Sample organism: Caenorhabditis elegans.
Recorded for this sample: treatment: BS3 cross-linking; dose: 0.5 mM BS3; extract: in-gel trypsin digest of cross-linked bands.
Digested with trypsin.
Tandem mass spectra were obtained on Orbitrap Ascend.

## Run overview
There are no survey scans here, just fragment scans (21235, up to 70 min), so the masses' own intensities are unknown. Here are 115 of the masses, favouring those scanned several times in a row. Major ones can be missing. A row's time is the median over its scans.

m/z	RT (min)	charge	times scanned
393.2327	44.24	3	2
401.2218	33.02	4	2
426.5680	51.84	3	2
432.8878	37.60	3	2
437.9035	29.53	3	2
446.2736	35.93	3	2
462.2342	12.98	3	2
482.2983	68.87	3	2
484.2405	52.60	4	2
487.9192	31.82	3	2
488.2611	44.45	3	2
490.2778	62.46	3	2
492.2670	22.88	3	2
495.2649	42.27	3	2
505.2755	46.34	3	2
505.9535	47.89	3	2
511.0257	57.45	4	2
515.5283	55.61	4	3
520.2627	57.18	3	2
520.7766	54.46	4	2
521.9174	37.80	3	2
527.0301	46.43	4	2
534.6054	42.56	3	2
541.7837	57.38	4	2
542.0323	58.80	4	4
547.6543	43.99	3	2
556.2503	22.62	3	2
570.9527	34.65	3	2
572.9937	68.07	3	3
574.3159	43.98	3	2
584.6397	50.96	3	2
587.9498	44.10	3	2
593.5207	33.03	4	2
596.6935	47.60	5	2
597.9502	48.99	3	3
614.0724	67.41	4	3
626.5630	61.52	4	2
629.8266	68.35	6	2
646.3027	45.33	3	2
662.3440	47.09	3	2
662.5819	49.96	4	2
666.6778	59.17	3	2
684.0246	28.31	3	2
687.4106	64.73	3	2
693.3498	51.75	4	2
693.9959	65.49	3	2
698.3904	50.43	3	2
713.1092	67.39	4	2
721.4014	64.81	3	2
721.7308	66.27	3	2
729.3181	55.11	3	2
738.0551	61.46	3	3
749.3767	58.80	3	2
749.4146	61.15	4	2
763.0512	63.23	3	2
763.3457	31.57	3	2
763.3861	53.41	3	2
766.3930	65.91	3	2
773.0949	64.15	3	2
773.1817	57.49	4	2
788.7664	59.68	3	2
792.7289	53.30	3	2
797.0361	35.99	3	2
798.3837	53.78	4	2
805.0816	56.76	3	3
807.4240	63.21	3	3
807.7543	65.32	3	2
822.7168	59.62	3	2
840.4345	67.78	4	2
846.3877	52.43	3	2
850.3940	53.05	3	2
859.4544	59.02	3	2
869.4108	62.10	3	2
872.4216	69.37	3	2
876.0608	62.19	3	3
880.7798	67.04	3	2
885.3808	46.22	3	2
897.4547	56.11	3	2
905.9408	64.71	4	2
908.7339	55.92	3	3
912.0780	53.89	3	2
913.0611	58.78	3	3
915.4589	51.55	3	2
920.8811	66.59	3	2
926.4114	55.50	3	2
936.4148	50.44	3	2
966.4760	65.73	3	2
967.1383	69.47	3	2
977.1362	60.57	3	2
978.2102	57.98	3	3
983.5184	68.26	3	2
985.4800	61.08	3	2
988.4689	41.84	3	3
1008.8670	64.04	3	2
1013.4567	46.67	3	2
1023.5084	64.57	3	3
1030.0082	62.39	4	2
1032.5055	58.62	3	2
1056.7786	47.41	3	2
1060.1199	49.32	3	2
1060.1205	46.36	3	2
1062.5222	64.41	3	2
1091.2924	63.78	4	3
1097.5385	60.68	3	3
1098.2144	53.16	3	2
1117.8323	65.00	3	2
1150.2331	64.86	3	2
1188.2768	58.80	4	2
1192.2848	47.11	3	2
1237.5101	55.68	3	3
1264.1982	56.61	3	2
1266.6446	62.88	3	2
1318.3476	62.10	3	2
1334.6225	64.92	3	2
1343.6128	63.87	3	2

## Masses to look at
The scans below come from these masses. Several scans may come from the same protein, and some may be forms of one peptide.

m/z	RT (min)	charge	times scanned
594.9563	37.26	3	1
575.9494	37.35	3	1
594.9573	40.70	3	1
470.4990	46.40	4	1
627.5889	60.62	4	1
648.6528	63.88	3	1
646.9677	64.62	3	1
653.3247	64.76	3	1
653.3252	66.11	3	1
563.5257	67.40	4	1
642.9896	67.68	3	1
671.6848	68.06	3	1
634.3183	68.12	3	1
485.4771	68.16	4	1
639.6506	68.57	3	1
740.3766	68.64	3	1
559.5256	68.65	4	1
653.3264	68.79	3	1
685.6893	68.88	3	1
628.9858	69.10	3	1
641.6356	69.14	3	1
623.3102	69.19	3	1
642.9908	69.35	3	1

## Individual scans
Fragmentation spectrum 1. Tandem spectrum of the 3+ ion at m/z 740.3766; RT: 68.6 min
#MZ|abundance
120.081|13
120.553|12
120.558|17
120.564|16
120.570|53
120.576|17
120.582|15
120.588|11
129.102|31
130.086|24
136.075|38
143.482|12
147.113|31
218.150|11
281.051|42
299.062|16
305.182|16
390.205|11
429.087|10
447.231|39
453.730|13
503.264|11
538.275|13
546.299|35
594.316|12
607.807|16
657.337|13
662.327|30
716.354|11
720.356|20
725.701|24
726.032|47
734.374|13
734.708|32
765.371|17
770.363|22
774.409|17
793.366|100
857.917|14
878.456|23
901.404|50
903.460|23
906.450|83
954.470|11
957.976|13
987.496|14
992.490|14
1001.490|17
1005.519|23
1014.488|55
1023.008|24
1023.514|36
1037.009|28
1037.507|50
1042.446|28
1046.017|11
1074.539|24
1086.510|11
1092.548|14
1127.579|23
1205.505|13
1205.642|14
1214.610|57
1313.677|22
Best match: GVRDYAMIVSLLMNEVTSAK with a sodium ion in place of a proton (+21.982 Da) (unlocalised)
Confidence: strong, 90%
Runners-up: none close
Explained peaks: 129.102: a2 | 130.086: y1-17 | 136.075: imm. Y | 147.113: y1 | 218.150: y2 | 305.182: y3 | 453.730: b8(2+) | 503.264: b9(2+) | 594.316: b11-18(2+) | 607.807: y11(2+) | 657.337: y12(2+) | 662.327: b6 | 734.374: precursor-18(3+) | 734.708: precursor-17(3+) | 765.371: a7 | 770.363: y7 | 793.366: b7 | 857.917: b15(2+) | 878.456: a8 | 901.404: y8 | 906.450: b8 | 957.976: b17(2+) | 992.490: b18-18(2+) | 1001.490: b18(2+) | 1005.519: b9 | 1014.488: y9 | 1023.008: y18-18(2+) | 1023.514: y18-17(2+) | 1037.009: b19(2+) | 1037.507: b19(2+) iso1 | 1074.539: b10-18 | 1092.548: b10 | 1127.579: y10 | 1205.642: b11 | 1214.610: y11 | 1313.677: y12

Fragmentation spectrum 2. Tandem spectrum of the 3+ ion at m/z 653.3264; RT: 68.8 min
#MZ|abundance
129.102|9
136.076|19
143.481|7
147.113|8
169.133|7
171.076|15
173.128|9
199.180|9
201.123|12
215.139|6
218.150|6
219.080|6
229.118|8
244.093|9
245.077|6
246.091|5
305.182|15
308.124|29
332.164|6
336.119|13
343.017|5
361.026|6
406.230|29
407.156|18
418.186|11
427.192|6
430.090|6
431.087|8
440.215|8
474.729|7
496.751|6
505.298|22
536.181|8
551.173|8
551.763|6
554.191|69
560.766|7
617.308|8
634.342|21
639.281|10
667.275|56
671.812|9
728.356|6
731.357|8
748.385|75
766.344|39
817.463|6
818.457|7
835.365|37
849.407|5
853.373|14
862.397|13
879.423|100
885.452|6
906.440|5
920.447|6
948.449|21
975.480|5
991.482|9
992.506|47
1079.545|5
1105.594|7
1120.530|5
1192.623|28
Best match: D[Carbamidomethyl]YAM[Oxidation]IVSLLMNEVTSAK
Confidence: very weak, 35%
Runners-up: [Carbamidomethyl]-DYAM[Oxidation]IVSLLMNEVTSAK, very weak, 35%; something unlisted, very weak, 30%
These differ only in where the modification sits.
Explained peaks, assuming the first: 129.102: y1-18 | 136.076: imm. Y | 147.113: y1 | 201.123: y2-17 | 218.150: y2 | 219.080: int. AM[Oxidation] | 229.118: int. EV | 244.093: int. NE | 246.091: int. MN | 305.182: y3 | 308.124: a2 | 332.164: int. AM[Oxidation]I | 336.119: b2 | 406.230: y4 | 407.156: b3 | 440.215: y8(2+) | 505.298: y5 | 536.181: b4-18 | 554.191: b4 | 617.308: y6-17 | 634.342: y6 | 639.281: a5 | 667.275: b5 | 731.357: y7-17 | 748.385: y7 | 766.344: b6 | 835.365: b7-18 | 853.373: b7 | 862.397: y8-17 | 879.423: y8 | 948.449: b8-18 | 975.480: y9-17 | 992.506: y9 | 1079.545: b9 | 1105.594: y10 | 1192.623: y11

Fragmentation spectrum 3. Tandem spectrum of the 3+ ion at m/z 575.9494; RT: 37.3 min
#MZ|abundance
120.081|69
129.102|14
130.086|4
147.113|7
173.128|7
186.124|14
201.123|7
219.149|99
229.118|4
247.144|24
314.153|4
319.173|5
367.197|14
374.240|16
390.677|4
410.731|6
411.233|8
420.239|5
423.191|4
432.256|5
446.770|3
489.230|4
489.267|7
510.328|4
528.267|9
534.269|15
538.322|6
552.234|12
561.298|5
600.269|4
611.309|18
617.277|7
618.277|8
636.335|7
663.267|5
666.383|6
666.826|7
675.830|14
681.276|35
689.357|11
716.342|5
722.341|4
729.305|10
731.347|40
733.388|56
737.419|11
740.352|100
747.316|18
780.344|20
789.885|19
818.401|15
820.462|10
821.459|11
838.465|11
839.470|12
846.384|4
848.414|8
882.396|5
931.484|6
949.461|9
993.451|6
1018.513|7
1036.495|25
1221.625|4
Best match: FVEEGKSTDPFDGGIK
Confidence: very strong, 99%
Runners-up: none close
Explained peaks: 120.081: imm. F | 129.102: y1-18 | 130.086: y1-17 | 147.113: y1 | 186.124: int. GK | 201.123: int. VE-28 | 219.149: a2 | 229.118: int. VE | 247.144: b2 | 367.197: y7(2+) | 374.240: y4 | 489.267: y5 | 611.309: y12(2+) | 636.335: y6 | 666.826: y13-18(2+) | 675.830: y13(2+) | 731.347: y14-18(2+) | 733.388: y7 | 740.352: y14(2+) | 789.885: y15(2+) | 848.414: y8 | 949.461: y9 | 993.451: b9 | 1036.495: y10

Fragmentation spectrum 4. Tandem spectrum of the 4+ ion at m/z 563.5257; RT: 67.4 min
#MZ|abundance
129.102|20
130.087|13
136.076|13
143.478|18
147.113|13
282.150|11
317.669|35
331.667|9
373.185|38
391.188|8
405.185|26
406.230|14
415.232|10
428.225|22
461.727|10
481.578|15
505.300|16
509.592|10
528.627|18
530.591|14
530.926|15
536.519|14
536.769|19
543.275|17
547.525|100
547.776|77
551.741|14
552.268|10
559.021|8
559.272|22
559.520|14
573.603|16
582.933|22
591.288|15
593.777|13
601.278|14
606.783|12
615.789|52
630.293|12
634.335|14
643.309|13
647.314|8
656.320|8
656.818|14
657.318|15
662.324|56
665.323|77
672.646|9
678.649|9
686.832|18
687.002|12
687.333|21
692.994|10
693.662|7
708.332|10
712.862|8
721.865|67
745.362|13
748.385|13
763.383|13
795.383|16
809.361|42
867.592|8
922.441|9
Best match: unassigned

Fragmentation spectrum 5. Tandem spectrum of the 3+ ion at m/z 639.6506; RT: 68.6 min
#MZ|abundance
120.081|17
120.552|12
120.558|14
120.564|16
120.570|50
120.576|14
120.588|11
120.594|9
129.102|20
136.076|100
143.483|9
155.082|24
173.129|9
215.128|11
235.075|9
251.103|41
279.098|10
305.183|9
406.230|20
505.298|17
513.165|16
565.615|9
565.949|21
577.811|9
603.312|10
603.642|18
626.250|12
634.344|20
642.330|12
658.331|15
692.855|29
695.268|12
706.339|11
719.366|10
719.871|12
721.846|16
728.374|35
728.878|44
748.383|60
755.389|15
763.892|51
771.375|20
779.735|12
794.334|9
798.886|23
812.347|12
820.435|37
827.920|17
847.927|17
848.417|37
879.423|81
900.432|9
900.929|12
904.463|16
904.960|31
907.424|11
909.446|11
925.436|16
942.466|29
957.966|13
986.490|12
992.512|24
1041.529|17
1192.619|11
Best match: DYAM[Dioxidation]IVSLLMNEVTSAK
Confidence: strong, 90%
Runners-up: none close
Explained peaks: 129.102: y1-18 | 136.076: imm. Y | 251.103: a2 | 279.098: b2 | 305.183: y3 | 406.230: y4 | 505.298: y5 | 513.165: b4 | 626.250: b5 | 634.344: y6 | 748.383: y7 | 794.334: b7-18 | 812.347: b7 | 879.423: y8 | 907.424: b8-18 | 925.436: b8 | 992.512: y9 | 1192.619: y11

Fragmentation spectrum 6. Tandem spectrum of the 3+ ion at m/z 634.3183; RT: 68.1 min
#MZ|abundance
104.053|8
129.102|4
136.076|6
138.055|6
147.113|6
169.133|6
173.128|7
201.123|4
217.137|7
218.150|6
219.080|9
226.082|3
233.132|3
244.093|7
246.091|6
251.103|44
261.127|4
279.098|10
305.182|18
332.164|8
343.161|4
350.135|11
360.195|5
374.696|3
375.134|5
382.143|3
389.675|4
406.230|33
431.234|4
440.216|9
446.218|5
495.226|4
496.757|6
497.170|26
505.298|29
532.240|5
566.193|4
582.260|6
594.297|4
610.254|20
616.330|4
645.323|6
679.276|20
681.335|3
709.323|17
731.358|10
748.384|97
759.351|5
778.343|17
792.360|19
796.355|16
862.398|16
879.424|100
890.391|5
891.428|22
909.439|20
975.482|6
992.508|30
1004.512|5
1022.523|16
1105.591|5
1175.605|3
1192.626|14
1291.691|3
Compared with scan 5, the neutral mass is about 16.00 Da lighter. The peaks in common include that scan's b2, y3, y4, y5, y7, y8, y9 and y11. Moved by the same mass: that scan's b4 to 497.170, b5 to 610.254, b7 to 796.355, b8 to 909.439.
Best match: DYAM[Oxidation]IVSLLMNEVTSAK
Confidence: very strong, 99%
Runners-up: none close
Explained peaks: 104.053: imm. M | 129.102: y1-18 | 136.076: imm. Y | 147.113: y1 | 201.123: y2-17 | 218.150: y2 | 219.080: int. AM[Oxidation] | 226.082: int. NE-18 | 233.132: int. M[Oxidation]I-28 | 244.093: int. NE | 246.091: int. MN | 251.103: a2 | 261.127: int. M[Oxidation]I | 279.098: b2 | 305.182: y3 | 332.164: int. AM[Oxidation]I | 343.161: int. NEV | 350.135: b3 | 360.195: int. M[Oxidation]IV | 374.696: y7(2+) | 375.134: int. MNE | 382.143: int. YAM[Oxidation] | 406.230: y4 | 431.234: int. AM[Oxidation]IV | 440.216: y8(2+) | 495.226: int. YAM[Oxidation]I | 496.757: y9(2+) | 497.170: b4 | 505.298: y5 | 582.260: a5 | 610.254: b5 | 616.330: y6-18 | 645.323: b6-64 | 709.323: b6 | 731.358: y7-17 | 748.384: y7 | 778.343: b7-18 | 796.355: b7 | 862.398: y8-17 | 879.424: y8 | 891.428: b8-18 | 909.439: b8 | 975.482: y9-17 | 992.508: y9 | 1004.512: b9-18 | 1022.523: b9 | 1105.591: y10 | 1175.605: y11-17 | 1192.626: y11 | 1291.691: y12

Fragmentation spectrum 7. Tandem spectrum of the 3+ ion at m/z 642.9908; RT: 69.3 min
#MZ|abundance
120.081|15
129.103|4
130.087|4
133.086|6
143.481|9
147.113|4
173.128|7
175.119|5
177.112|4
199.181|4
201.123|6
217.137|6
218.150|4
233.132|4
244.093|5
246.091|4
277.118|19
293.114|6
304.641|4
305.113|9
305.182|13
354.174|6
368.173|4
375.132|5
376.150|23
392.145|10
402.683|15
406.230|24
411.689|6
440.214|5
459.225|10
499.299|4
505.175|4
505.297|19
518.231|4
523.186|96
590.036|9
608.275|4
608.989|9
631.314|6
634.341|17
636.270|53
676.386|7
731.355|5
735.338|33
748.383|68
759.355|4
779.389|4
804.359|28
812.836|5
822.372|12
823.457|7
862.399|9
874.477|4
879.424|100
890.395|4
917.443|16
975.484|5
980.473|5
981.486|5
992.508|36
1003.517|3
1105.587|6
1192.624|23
Compared with scan 6, the neutral mass is about 26.02 Da heavier. Shared peaks include scan 6's y4, y5, y7, y8, y8(2+), y9, y10 and y11. Moved by the same mass: that scan's b2 to 305.113, b3 to 376.150, b4 to 523.186, b5 to 636.270, b6 to 735.338.
Best match: [Delta:H(2)C(2)]-DYAM[Oxidation]IVSLLMNEVTSAK
Confidence: strong, 85%
Runners-up: something unlisted, very weak, 15%
Explained peaks: 129.103: y1-18 | 130.087: y1-17 | 147.113: y1 | 201.123: y2-17 | 218.150: y2 | 244.093: int. NE | 246.091: int. MN | 277.118: a2 | 305.113: b2 | 305.182: y3 | 375.132: int. MNE | 376.150: b3 | 406.230: y4 | 440.214: y8(2+) | 505.175: b4-18 | 505.297: y5 | 523.186: b4 | 608.275: a5 | 634.341: y6 | 636.270: b5 | 731.355: y7-17 | 735.338: b6 | 748.383: y7 | 804.359: b7-18 | 822.372: b7 | 862.399: y8-17 | 879.424: y8 | 917.443: b8-18 | 975.484: y9-17 | 992.508: y9 | 1105.587: y10 | 1192.624: y11

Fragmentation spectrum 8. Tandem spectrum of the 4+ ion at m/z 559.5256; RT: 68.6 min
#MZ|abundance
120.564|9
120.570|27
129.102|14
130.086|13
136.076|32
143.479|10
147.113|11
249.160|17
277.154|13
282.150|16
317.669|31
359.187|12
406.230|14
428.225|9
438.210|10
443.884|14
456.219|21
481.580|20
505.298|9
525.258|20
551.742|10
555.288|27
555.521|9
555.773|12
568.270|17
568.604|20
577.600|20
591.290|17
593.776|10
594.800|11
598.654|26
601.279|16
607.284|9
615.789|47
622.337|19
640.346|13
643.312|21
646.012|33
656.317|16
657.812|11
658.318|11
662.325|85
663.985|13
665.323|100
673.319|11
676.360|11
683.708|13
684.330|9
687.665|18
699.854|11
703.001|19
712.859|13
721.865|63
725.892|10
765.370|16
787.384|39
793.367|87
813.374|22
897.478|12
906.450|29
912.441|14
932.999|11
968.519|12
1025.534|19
Best match: GVRDYAMIVSLLMNEVTSAK + a calcium ion in place of two protons (+37.947 Da) (site open)
Confidence: weak, 40%
Runners-up: something unlisted, weak, 60%
Explained peaks: 129.102: a2 | 130.086: y1-17 | 136.076: imm. Y | 147.113: y1 | 406.230: y4 | 428.225: b4 | 505.298: y5 | 591.290: b5 | 615.789: y11(2+) | 656.317: y12-18(2+) | 662.325: b6 | 665.323: y12(2+) | 712.859: y13-18(2+) | 721.865: y13(2+) | 765.370: a7 | 787.384: y14(2+) | 793.367: b7 | 906.450: b8

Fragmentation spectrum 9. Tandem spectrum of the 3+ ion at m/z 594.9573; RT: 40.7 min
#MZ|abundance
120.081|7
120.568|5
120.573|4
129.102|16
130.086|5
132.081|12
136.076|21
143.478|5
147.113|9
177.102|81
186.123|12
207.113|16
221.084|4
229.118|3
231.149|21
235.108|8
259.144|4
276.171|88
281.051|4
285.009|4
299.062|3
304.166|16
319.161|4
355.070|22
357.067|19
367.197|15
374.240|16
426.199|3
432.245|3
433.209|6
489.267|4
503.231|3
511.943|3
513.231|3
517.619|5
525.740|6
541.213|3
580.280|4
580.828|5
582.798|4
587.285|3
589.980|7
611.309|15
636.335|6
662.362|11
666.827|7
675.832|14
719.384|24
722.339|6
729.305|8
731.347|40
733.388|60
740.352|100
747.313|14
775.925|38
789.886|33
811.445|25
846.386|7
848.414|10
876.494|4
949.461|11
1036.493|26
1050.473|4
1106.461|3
Against scan 3, the neutral mass is about 57.02 Da heavier. Recurring here: that scan's y7(2+), y8, y9, y10, y12(2+), y13(2+), y14(2+) and y15(2+). Shifted by that mass: that scan's b2 to 304.166, b9 to 1050.473.
Best match: [Carbamidomethyl]-FVEEGKSTDPFDGGIK
Confidence: moderate, 80%
Runners-up: something unlisted, very weak, 20%
Explained peaks: 120.081: imm. F | 129.102: y1-18 | 130.086: y1-17 | 147.113: y1 | 177.102: a1 | 186.123: int. GK | 229.118: int. VE | 276.171: a2 | 304.166: b2 | 367.197: y7(2+) | 374.240: y4 | 433.209: b3 | 489.267: y5 | 525.740: b9(2+) | 582.798: y11(2+) | 587.285: int. PFDGGI | 611.309: y12(2+) | 636.335: y6 | 666.827: y13-18(2+) | 675.832: y13(2+) | 731.347: y14-18(2+) | 733.388: y7 | 740.352: y14(2+) | 789.886: y15(2+) | 848.414: y8 | 949.461: y9 | 1036.493: y10 | 1050.473: b9

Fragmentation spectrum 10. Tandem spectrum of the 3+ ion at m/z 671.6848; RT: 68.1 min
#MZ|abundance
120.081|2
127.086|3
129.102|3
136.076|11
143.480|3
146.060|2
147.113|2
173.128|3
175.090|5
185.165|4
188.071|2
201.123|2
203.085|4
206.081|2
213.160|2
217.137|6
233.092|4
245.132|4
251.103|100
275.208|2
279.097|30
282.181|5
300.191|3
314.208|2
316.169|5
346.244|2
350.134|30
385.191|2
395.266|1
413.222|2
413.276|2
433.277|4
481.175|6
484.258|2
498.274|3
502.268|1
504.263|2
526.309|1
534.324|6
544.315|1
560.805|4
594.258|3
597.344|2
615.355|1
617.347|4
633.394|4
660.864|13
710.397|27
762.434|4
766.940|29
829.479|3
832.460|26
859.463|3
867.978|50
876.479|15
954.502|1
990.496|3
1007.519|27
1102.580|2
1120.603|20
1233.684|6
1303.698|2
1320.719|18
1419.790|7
Compared with scan 6, this peptide measures about 112.10 Da heavier. The peaks in common include scan 6's b2, b3 and y1.
Best match: DYAMIVSLLMNEVTSAKK
Confidence: very strong, 99%
Runners-up: none close
Explained peaks: 129.102: y1-18 | 136.076: imm. Y | 147.113: y1 | 173.128: int. SL-28 | 175.090: int. AM-28 | 185.165: int. IV-28 | 201.123: int. SL | 203.085: int. AM | 213.160: int. IV | 217.137: int. MI-28 | 245.132: int. MI | 251.103: a2 | 275.208: y2 | 279.097: b2 | 282.181: int. IVS-18 | 300.191: int. IVS | 314.208: int. SLL | 316.169: int. AMI | 346.244: y3 | 350.134: b3 | 413.276: int. IVSL | 433.277: y4 | 481.175: b4 | 504.263: y9(2+) | 534.324: y5 | 560.805: y10(2+) | 594.258: b5 | 617.347: y11(2+) | 633.394: y6 | 660.864: y12(2+) | 710.397: y13(2+) | 762.434: y7 | 766.940: y14(2+) | 832.460: y15(2+) | 867.978: y16(2+) | 876.479: y8 | 990.496: y9-17 | 1007.519: y9 | 1120.603: y10 | 1233.684: y11 | 1303.698: y12-17 | 1320.719: y12 | 1419.790: y13

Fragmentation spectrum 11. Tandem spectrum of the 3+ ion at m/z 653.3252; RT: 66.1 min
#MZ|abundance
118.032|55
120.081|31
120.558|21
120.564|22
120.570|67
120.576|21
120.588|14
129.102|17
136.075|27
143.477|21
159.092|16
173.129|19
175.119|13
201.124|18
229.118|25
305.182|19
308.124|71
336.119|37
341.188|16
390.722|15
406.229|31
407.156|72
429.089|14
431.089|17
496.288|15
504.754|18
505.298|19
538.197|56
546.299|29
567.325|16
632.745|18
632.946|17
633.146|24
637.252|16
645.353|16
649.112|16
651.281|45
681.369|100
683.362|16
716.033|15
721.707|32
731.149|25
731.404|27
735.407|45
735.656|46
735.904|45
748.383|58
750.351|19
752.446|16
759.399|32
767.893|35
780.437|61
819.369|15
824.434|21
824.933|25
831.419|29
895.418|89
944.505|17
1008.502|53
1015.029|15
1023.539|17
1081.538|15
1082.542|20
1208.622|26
Best match: [Carbamidomethyl]-DYAMIVSLLM[Oxidation]NEVTSAK
Confidence: weak, 50%
Runners-up: D[Carbamidomethyl]YAMIVSLLM[Oxidation]NEVTSAK, very weak, 20%; something unlisted, very weak, 30%
These differ only in where the modification sits.
Explained peaks, assuming the first: 129.102: y1-18 | 136.075: imm. Y | 201.124: y2-17 | 305.182: y3 | 308.124: a2 | 336.119: b2 | 406.229: y4 | 407.156: b3 | 504.754: y9(2+) | 505.298: y5 | 538.197: b4 | 651.281: b5 | 748.383: y7 | 750.351: b6 | 767.893: y14-17(2+) | 819.369: b7-18 | 831.419: y8-64 | 895.418: y8 | 944.505: y9-64 | 1008.502: y9 | 1208.622: y11

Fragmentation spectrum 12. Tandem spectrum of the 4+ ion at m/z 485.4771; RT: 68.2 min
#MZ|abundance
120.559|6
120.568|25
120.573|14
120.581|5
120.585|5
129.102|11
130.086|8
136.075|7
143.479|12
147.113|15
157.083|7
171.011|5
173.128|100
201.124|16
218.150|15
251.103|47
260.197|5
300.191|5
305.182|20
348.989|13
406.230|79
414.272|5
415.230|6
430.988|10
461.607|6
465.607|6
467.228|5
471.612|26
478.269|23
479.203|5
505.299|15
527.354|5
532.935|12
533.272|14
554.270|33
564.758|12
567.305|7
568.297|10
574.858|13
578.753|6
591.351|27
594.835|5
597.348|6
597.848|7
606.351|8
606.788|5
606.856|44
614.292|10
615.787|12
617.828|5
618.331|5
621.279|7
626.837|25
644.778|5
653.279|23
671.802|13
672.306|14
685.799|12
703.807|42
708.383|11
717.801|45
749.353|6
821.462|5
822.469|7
Best match: DYAM[Oxidation]IVSLLMNEVTSAK + a calcium ion in place of two protons (+37.947 Da) (site open)
Confidence: very weak, 30%
Runners-up: DYAMIVSLLM[Oxidation]NEVTSAK, carrying a calcium ion in place of two protons (+37.947 Da) at an undetermined site, very weak, 10%; something unlisted, weak, 60%
These differ only in where the modification sits.
Explained peaks, assuming the first: 129.102: y1-18 | 130.086: y1-17 | 136.075: imm. Y | 147.113: y1 | 201.124: y2-17 | 218.150: y2 | 251.103: a2 | 300.191: int. IVS | 305.182: y3 | 406.230: y4 | 505.299: y5 | 606.788: y11-18(2+) | 615.787: y11(2+)

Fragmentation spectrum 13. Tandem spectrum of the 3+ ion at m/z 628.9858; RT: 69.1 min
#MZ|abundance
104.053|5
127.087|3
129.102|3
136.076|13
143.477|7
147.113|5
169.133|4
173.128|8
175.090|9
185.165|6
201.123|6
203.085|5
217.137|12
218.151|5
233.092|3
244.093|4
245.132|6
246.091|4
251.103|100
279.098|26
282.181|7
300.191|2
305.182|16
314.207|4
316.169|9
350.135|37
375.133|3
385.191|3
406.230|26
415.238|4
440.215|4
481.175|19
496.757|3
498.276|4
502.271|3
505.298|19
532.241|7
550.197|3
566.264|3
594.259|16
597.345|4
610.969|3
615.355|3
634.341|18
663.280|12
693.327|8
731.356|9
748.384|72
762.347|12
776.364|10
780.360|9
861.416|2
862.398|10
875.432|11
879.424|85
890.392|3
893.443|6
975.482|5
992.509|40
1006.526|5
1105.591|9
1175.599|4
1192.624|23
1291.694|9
Against scan 6, the neutral mass is about 16.00 Da lighter. Recurring here: that scan's y7, y8, y8(2+), y9, y9(2+), y10, y11 and y12. Shifted by that mass: scan 6's b4 to 481.175, b5 to 594.259, b6 to 693.327, b7 to 780.360, b8 to 893.443.
Best match: DYAMIVSLLMNEVTSAK
Confidence: very strong, 99%
Runners-up: none close
Explained peaks: 104.053: imm. M | 129.102: y1-18 | 136.076: imm. Y | 147.113: y1 | 175.090: int. AM-28 | 201.123: y2-17 | 203.085: int. AM | 217.137: int. MI-28 | 218.151: y2 | 244.093: int. NE | 245.132: int. MI | 246.091: int. MN | 251.103: a2 | 279.098: b2 | 282.181: int. IVS-18 | 300.191: int. IVS | 305.182: y3 | 314.207: int. SLL | 316.169: int. AMI | 350.135: b3 | 375.133: int. MNE | 406.230: y4 | 415.238: int. AMIV | 440.215: y8(2+) | 481.175: b4 | 496.757: y9(2+) | 505.298: y5 | 566.264: a5 | 594.259: b5 | 634.341: y6 | 693.327: b6 | 731.356: y7-17 | 748.384: y7 | 762.347: b7-18 | 780.360: b7 | 861.416: y8-18 | 862.398: y8-17 | 875.432: b8-18 | 879.424: y8 | 893.443: b8 | 975.482: y9-17 | 992.509: y9 | 1006.526: b9 | 1105.591: y10 | 1175.599: y11-17 | 1192.624: y11 | 1291.694: y12

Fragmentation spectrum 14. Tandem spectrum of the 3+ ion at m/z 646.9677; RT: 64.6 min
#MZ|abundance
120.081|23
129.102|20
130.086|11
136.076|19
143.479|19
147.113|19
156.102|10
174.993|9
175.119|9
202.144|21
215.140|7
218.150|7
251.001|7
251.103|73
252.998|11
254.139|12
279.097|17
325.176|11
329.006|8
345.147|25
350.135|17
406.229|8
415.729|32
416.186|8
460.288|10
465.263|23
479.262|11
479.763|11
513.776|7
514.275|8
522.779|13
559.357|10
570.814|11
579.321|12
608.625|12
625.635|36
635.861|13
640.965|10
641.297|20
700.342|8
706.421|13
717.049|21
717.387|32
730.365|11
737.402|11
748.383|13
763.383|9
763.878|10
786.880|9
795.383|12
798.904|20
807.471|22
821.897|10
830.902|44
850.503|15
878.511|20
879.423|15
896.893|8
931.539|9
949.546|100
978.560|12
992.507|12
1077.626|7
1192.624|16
Best match: DYAMIVSLLM[Oxidation]NEVTSAK, carrying a calcium ion in place of two protons (+37.947 Da) at an undetermined site
Confidence: very weak, 20%
Runners-up: DYAM[Oxidation]IVSLLMNEVTSAK plus a calcium ion in place of two protons (+37.947 Da), site not determined, very weak, 15%; something unlisted, moderate, 65%
These differ only in where the modification sits.
Explained peaks, assuming the first: 129.102: y1-18 | 130.086: y1-17 | 136.076: imm. Y | 147.113: y1 | 218.150: y2 | 251.103: a2 | 279.097: b2 | 350.135: b3 | 406.229: y4 | 608.625: y16(3+) | 625.635: precursor-64(3+) | 640.965: precursor-18(3+) | 641.297: precursor-17(3+) | 763.383: y14-64(2+) | 763.878: y14-64(2+) iso1 | 795.383: y14(2+) | 798.904: y15-64(2+) | 821.897: y15-18(2+) | 830.902: y15(2+)

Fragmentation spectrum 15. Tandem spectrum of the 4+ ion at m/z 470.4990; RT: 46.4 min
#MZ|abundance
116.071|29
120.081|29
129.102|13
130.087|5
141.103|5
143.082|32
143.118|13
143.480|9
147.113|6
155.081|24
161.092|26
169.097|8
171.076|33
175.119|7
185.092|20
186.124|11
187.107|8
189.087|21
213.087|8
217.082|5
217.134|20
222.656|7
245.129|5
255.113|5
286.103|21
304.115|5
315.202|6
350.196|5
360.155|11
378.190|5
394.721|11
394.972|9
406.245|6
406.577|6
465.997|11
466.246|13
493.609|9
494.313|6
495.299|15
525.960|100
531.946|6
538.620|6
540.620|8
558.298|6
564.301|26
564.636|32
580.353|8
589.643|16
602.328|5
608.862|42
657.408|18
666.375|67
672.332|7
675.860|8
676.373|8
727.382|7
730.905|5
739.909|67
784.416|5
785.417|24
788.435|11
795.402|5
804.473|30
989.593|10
Best match: STDPFDGGIK[Carbamidomethyl]FSVRPAK
Confidence: strong, 90%
Runners-up: none close
Explained peaks: 120.081: imm. F | 129.102: y1-18 | 130.087: y1-17 | 141.103: int. PA-28 | 147.113: y1 | 161.092: a2 | 169.097: int. PA | 171.076: b2-18 | 185.092: int. DP-28 | 187.107: int. SV | 189.087: b2 | 213.087: int. DP | 217.082: int. TD | 217.134: int. PF-28 | 245.129: int. PF | 286.103: b3-18 | 304.115: b3 | 315.202: y3 | 360.155: int. DPF | 394.721: y14(4+) | 394.972: y14(4+) iso1 | 406.245: y11(3+) | 406.577: y11(3+) iso1 | 465.997: precursor-18(4+) | 466.246: precursor-17(4+) | 493.609: y13(3+) | 495.299: y8(2+) | 525.960: y14(3+) | 564.301: y15(3+) | 564.636: y15(3+) iso1 | 580.353: y10(2+) | 608.862: y11(2+) | 657.408: y6 | 666.375: y12(2+) | 730.905: y13-18(2+) | 739.909: y13(2+) | 788.435: y14(2+) | 804.473: y7 | 989.593: y8

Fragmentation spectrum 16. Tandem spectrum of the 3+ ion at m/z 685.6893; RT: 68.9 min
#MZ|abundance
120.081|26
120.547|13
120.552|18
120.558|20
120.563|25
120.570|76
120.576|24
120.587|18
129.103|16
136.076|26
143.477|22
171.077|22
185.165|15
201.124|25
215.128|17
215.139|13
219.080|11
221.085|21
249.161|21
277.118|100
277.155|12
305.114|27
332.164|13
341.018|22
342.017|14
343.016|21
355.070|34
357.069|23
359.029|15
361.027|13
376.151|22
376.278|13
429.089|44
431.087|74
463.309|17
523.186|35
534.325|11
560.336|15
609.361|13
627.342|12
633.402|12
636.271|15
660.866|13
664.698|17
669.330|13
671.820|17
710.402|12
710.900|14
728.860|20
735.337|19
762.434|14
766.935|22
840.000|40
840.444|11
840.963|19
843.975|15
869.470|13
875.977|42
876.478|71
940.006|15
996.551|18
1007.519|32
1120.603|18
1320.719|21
Against scan 7, the neutral mass is about 128.10 Da heavier. The peaks in common include scan 7's b2, b3, b4, b5 and b6. Shifted by that mass: scan 7's y4 to 534.325 (y5 here), y6 to 762.434 (y7 here), y7 to 876.478 (y8 here), y8 to 1007.519 (y9 here), y9 to 1120.603 (y10 here).
Best match: [Delta:H(2)C(2)]-DYAM[Oxidation]IVSLLMNEVTSAKK
Confidence: moderate, 80%
Runners-up: something unlisted, very weak, 20%
Explained peaks: 129.103: y1-18 | 136.076: imm. Y | 277.118: a2 | 305.114: b2 | 332.164: int. AM[Oxidation]I | 376.151: b3 | 523.186: b4 | 534.325: y5 | 636.271: b5 | 660.866: y12(2+) | 710.402: y13(2+) | 710.900: y13(2+) iso1 | 735.337: b6 | 762.434: y7 | 766.935: y14(2+) | 843.975: y16-64(2+) | 875.977: y16(2+) | 876.478: y8 | 1007.519: y9 | 1120.603: y10 | 1320.719: y12

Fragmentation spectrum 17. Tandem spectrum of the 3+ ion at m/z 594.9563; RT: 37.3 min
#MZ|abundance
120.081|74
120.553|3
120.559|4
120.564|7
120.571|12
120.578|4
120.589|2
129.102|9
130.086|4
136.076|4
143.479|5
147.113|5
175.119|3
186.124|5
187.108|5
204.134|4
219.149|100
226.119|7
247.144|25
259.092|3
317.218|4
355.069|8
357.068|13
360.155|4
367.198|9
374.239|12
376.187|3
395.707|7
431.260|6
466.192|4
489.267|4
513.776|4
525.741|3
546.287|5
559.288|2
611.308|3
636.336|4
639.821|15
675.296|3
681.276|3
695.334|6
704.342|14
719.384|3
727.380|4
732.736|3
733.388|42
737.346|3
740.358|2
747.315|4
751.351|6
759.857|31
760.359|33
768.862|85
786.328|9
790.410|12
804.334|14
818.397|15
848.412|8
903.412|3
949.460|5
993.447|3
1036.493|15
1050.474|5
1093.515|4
Against scan 3, the neutral mass is about 57.02 Da heavier. The peaks in common include scan 3's y4, y5, y6, y7, y7(2+), y8, y9 and y10. Shifted by that mass, divided by the ion's charge: that scan's b9 to 1050.474, y12(2+) to 639.821, y13(2+) to 704.342, y14(2+) to 768.862, y15(2+) to 818.397.
Best match: FVEEGK[Carbamidomethyl]STDPFDGGIK
Confidence: moderate, 70%
Runners-up: something unlisted, very weak, 30%
Explained peaks: 120.081: imm. F | 129.102: y1-18 | 130.086: y1-17 | 147.113: y1 | 219.149: a2 | 247.144: b2 | 259.092: int. EE | 317.218: y3 | 360.155: int. DPF | 367.198: y7(2+) | 374.239: y4 | 376.187: b3 | 489.267: y5 | 525.741: b9(2+) | 611.308: y11(2+) | 636.336: y6 | 639.821: y12(2+) | 695.334: y13-18(2+) | 704.342: y13(2+) | 733.388: y7 | 759.857: y14-18(2+) | 760.359: y14-18(2+) iso1 | 768.862: y14(2+) | 818.397: y15(2+) | 848.412: y8 | 949.460: y9 | 1036.493: y10 | 1050.474: b9

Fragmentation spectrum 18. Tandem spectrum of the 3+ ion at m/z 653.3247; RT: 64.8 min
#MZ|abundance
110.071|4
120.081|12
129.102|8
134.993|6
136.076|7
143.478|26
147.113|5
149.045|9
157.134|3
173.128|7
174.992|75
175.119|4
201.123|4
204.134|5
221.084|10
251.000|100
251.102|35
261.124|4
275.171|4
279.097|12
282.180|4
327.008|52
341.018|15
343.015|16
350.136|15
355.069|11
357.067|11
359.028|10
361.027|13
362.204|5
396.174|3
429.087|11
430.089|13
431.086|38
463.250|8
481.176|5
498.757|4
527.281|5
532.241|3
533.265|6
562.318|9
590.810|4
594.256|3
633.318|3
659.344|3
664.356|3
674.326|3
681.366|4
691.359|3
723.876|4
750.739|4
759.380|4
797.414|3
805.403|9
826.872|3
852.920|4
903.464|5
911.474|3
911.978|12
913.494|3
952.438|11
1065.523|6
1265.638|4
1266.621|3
Best match: not identified

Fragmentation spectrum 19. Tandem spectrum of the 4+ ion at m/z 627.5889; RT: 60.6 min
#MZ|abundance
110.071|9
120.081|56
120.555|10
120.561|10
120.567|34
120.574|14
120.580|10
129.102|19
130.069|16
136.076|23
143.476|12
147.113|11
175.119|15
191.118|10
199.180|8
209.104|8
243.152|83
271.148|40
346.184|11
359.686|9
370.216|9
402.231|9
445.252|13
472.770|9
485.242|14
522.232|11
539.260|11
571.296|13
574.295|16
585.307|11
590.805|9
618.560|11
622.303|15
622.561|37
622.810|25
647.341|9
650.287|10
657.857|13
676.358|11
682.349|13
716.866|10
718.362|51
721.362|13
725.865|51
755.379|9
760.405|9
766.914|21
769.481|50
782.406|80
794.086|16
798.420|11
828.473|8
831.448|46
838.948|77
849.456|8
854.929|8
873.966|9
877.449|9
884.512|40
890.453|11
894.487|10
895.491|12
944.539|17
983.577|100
Best match: TRNAQFIIISLRNQMFEVGNR
Confidence: very strong, 99%
Runners-up: none close
Explained peaks: 120.081: imm. F | 120.574: b2-18(2+) | 175.119: y1 | 346.184: y3 | 359.686: b6(2+) | 445.252: y4 | 472.770: b8(2+) | 571.296: b5 | 574.295: y5 | 682.349: y11(2+) | 716.866: y12-18(2+) | 718.362: b6 | 721.362: y6 | 725.865: y12(2+) | 782.406: y13(2+) | 828.473: b14(2+) | 831.448: b7 | 838.948: y14(2+) | 895.491: y15(2+) | 944.539: b8

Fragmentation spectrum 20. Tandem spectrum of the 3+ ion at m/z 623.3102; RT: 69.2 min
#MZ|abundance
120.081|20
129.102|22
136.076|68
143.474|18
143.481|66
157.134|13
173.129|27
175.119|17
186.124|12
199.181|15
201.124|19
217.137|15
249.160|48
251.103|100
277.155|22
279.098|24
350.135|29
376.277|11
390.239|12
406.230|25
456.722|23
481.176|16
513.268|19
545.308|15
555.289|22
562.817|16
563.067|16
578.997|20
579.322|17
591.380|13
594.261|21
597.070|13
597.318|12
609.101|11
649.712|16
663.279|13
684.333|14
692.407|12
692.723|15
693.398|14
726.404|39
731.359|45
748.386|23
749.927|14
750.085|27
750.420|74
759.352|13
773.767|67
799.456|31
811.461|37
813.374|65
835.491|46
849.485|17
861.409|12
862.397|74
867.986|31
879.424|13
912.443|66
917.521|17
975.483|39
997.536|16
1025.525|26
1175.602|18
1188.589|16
Best match: no reliable match

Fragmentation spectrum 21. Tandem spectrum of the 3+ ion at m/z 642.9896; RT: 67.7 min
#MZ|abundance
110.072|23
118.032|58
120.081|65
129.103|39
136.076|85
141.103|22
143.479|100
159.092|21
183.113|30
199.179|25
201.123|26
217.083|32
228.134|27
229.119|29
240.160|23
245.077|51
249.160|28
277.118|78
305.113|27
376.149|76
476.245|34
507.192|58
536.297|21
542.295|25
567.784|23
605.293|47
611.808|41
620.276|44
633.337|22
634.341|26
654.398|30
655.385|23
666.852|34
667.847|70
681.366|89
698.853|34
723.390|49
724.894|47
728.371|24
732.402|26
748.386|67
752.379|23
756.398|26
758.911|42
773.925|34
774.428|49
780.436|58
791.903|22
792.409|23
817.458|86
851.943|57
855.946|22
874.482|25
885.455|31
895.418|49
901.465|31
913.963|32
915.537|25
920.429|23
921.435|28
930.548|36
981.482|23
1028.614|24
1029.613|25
Best match: [Delta:H(2)C(2)]-DYAMIVSLLM[Oxidation]NEVTSAK
Confidence: weak, 40%
Runners-up: something unlisted, weak, 60%
Explained peaks: 129.103: y1-18 | 136.076: imm. Y | 201.123: y2-17 | 277.118: a2 | 305.113: b2 | 376.149: b3 | 507.192: b4 | 620.276: b5 | 634.341: y6 | 748.386: y7 | 895.418: y8

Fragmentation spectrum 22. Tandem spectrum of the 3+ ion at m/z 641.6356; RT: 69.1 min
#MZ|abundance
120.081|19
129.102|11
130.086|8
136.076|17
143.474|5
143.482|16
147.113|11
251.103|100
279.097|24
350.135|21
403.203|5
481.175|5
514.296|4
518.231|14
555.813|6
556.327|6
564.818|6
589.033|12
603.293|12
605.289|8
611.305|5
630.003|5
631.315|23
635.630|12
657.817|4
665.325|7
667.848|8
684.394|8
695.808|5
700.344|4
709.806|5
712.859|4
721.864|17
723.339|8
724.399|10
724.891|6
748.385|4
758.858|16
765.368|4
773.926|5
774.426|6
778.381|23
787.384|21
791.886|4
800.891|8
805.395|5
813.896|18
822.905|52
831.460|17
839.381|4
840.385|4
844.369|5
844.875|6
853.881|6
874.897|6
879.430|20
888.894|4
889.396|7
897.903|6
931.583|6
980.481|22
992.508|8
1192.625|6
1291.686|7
Best match: unassigned

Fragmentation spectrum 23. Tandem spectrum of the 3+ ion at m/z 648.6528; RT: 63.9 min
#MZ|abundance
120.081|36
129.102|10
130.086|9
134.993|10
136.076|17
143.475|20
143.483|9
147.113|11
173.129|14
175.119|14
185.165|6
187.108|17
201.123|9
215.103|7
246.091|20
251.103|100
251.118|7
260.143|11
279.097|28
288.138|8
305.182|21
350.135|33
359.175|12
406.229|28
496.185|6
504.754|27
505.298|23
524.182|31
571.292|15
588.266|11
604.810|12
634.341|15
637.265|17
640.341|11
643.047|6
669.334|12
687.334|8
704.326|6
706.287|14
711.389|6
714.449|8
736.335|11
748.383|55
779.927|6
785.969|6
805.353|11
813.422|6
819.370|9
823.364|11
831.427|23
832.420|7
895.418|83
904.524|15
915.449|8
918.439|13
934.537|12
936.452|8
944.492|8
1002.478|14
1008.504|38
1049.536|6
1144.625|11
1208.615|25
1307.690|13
Best match: unidentified

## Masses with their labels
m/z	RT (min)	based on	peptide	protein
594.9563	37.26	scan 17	FVEEGK[Carbamidomethyl]STDPFDGGIK (uncertain)	dpy-27, if the peptide is right
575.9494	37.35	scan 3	FVEEGKSTDPFDGGIK	dpy-27
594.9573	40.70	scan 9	[Carbamidomethyl]-FVEEGKSTDPFDGGIK (uncertain)	dpy-27, if the peptide is right
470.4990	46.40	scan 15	STDPFDGGIK[Carbamidomethyl]FSVRPAK	dpy-27
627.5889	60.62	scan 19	TRNAQFIIISLRNQMFEVGNR	dpy-27
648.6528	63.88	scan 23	unknown	-
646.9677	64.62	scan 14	DYAMIVSLLM[Oxidation]NEVTSAK with a calcium ion in place of two protons (+37.947 Da) (unlocalised) (only a guess)	dpy-27, if the peptide is right
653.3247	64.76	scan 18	unknown	-
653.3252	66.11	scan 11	[Carbamidomethyl]-DYAMIVSLLM[Oxidation]NEVTSAK (only a guess)	dpy-27, if the peptide is right
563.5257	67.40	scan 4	unknown	-
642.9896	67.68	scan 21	[Delta:H(2)C(2)]-DYAMIVSLLM[Oxidation]NEVTSAK (only a guess)	dpy-27, if the peptide is right
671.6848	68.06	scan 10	DYAMIVSLLMNEVTSAKK	dpy-27
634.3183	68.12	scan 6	DYAM[Oxidation]IVSLLMNEVTSAK	dpy-27
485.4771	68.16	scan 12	DYAM[Oxidation]IVSLLMNEVTSAK with a calcium ion in place of two protons (+37.947 Da); the site is not settled (only a guess)	dpy-27, if the peptide is right
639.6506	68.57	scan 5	DYAM[Dioxidation]IVSLLMNEVTSAK	dpy-27
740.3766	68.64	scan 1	GVRDYAMIVSLLMNEVTSAK with a sodium ion in place of a proton (+21.982 Da) (unlocalised)	dpy-27
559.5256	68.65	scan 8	GVRDYAMIVSLLMNEVTSAK and a calcium ion in place of two protons (+37.947 Da), position not fixed by the fragments (only a guess)	dpy-27, if the peptide is right
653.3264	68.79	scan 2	D[Carbamidomethyl]YAM[Oxidation]IVSLLMNEVTSAK (only a guess)	dpy-27, if the peptide is right
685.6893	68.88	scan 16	[Delta:H(2)C(2)]-DYAM[Oxidation]IVSLLMNEVTSAKK (uncertain)	dpy-27, if the peptide is right
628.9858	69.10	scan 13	DYAMIVSLLMNEVTSAK	dpy-27
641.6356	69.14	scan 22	unknown	-
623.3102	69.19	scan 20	unknown	-
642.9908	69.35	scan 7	[Delta:H(2)C(2)]-DYAM[Oxidation]IVSLLMNEVTSAK	dpy-27

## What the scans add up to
- Scans 1, 3, 5, 6, 7, 10, 13, 15 and 19: 6 peptides of Chromosome condensation protein dpy-27 (dpy-27, P48996). These scans cover residues 1143-1163, 1214-1236 and 1297-1317 of its 1469 residues. Scans 2, 8, 9, 11, 12, 14, 16, 17 and 21 may belong here too.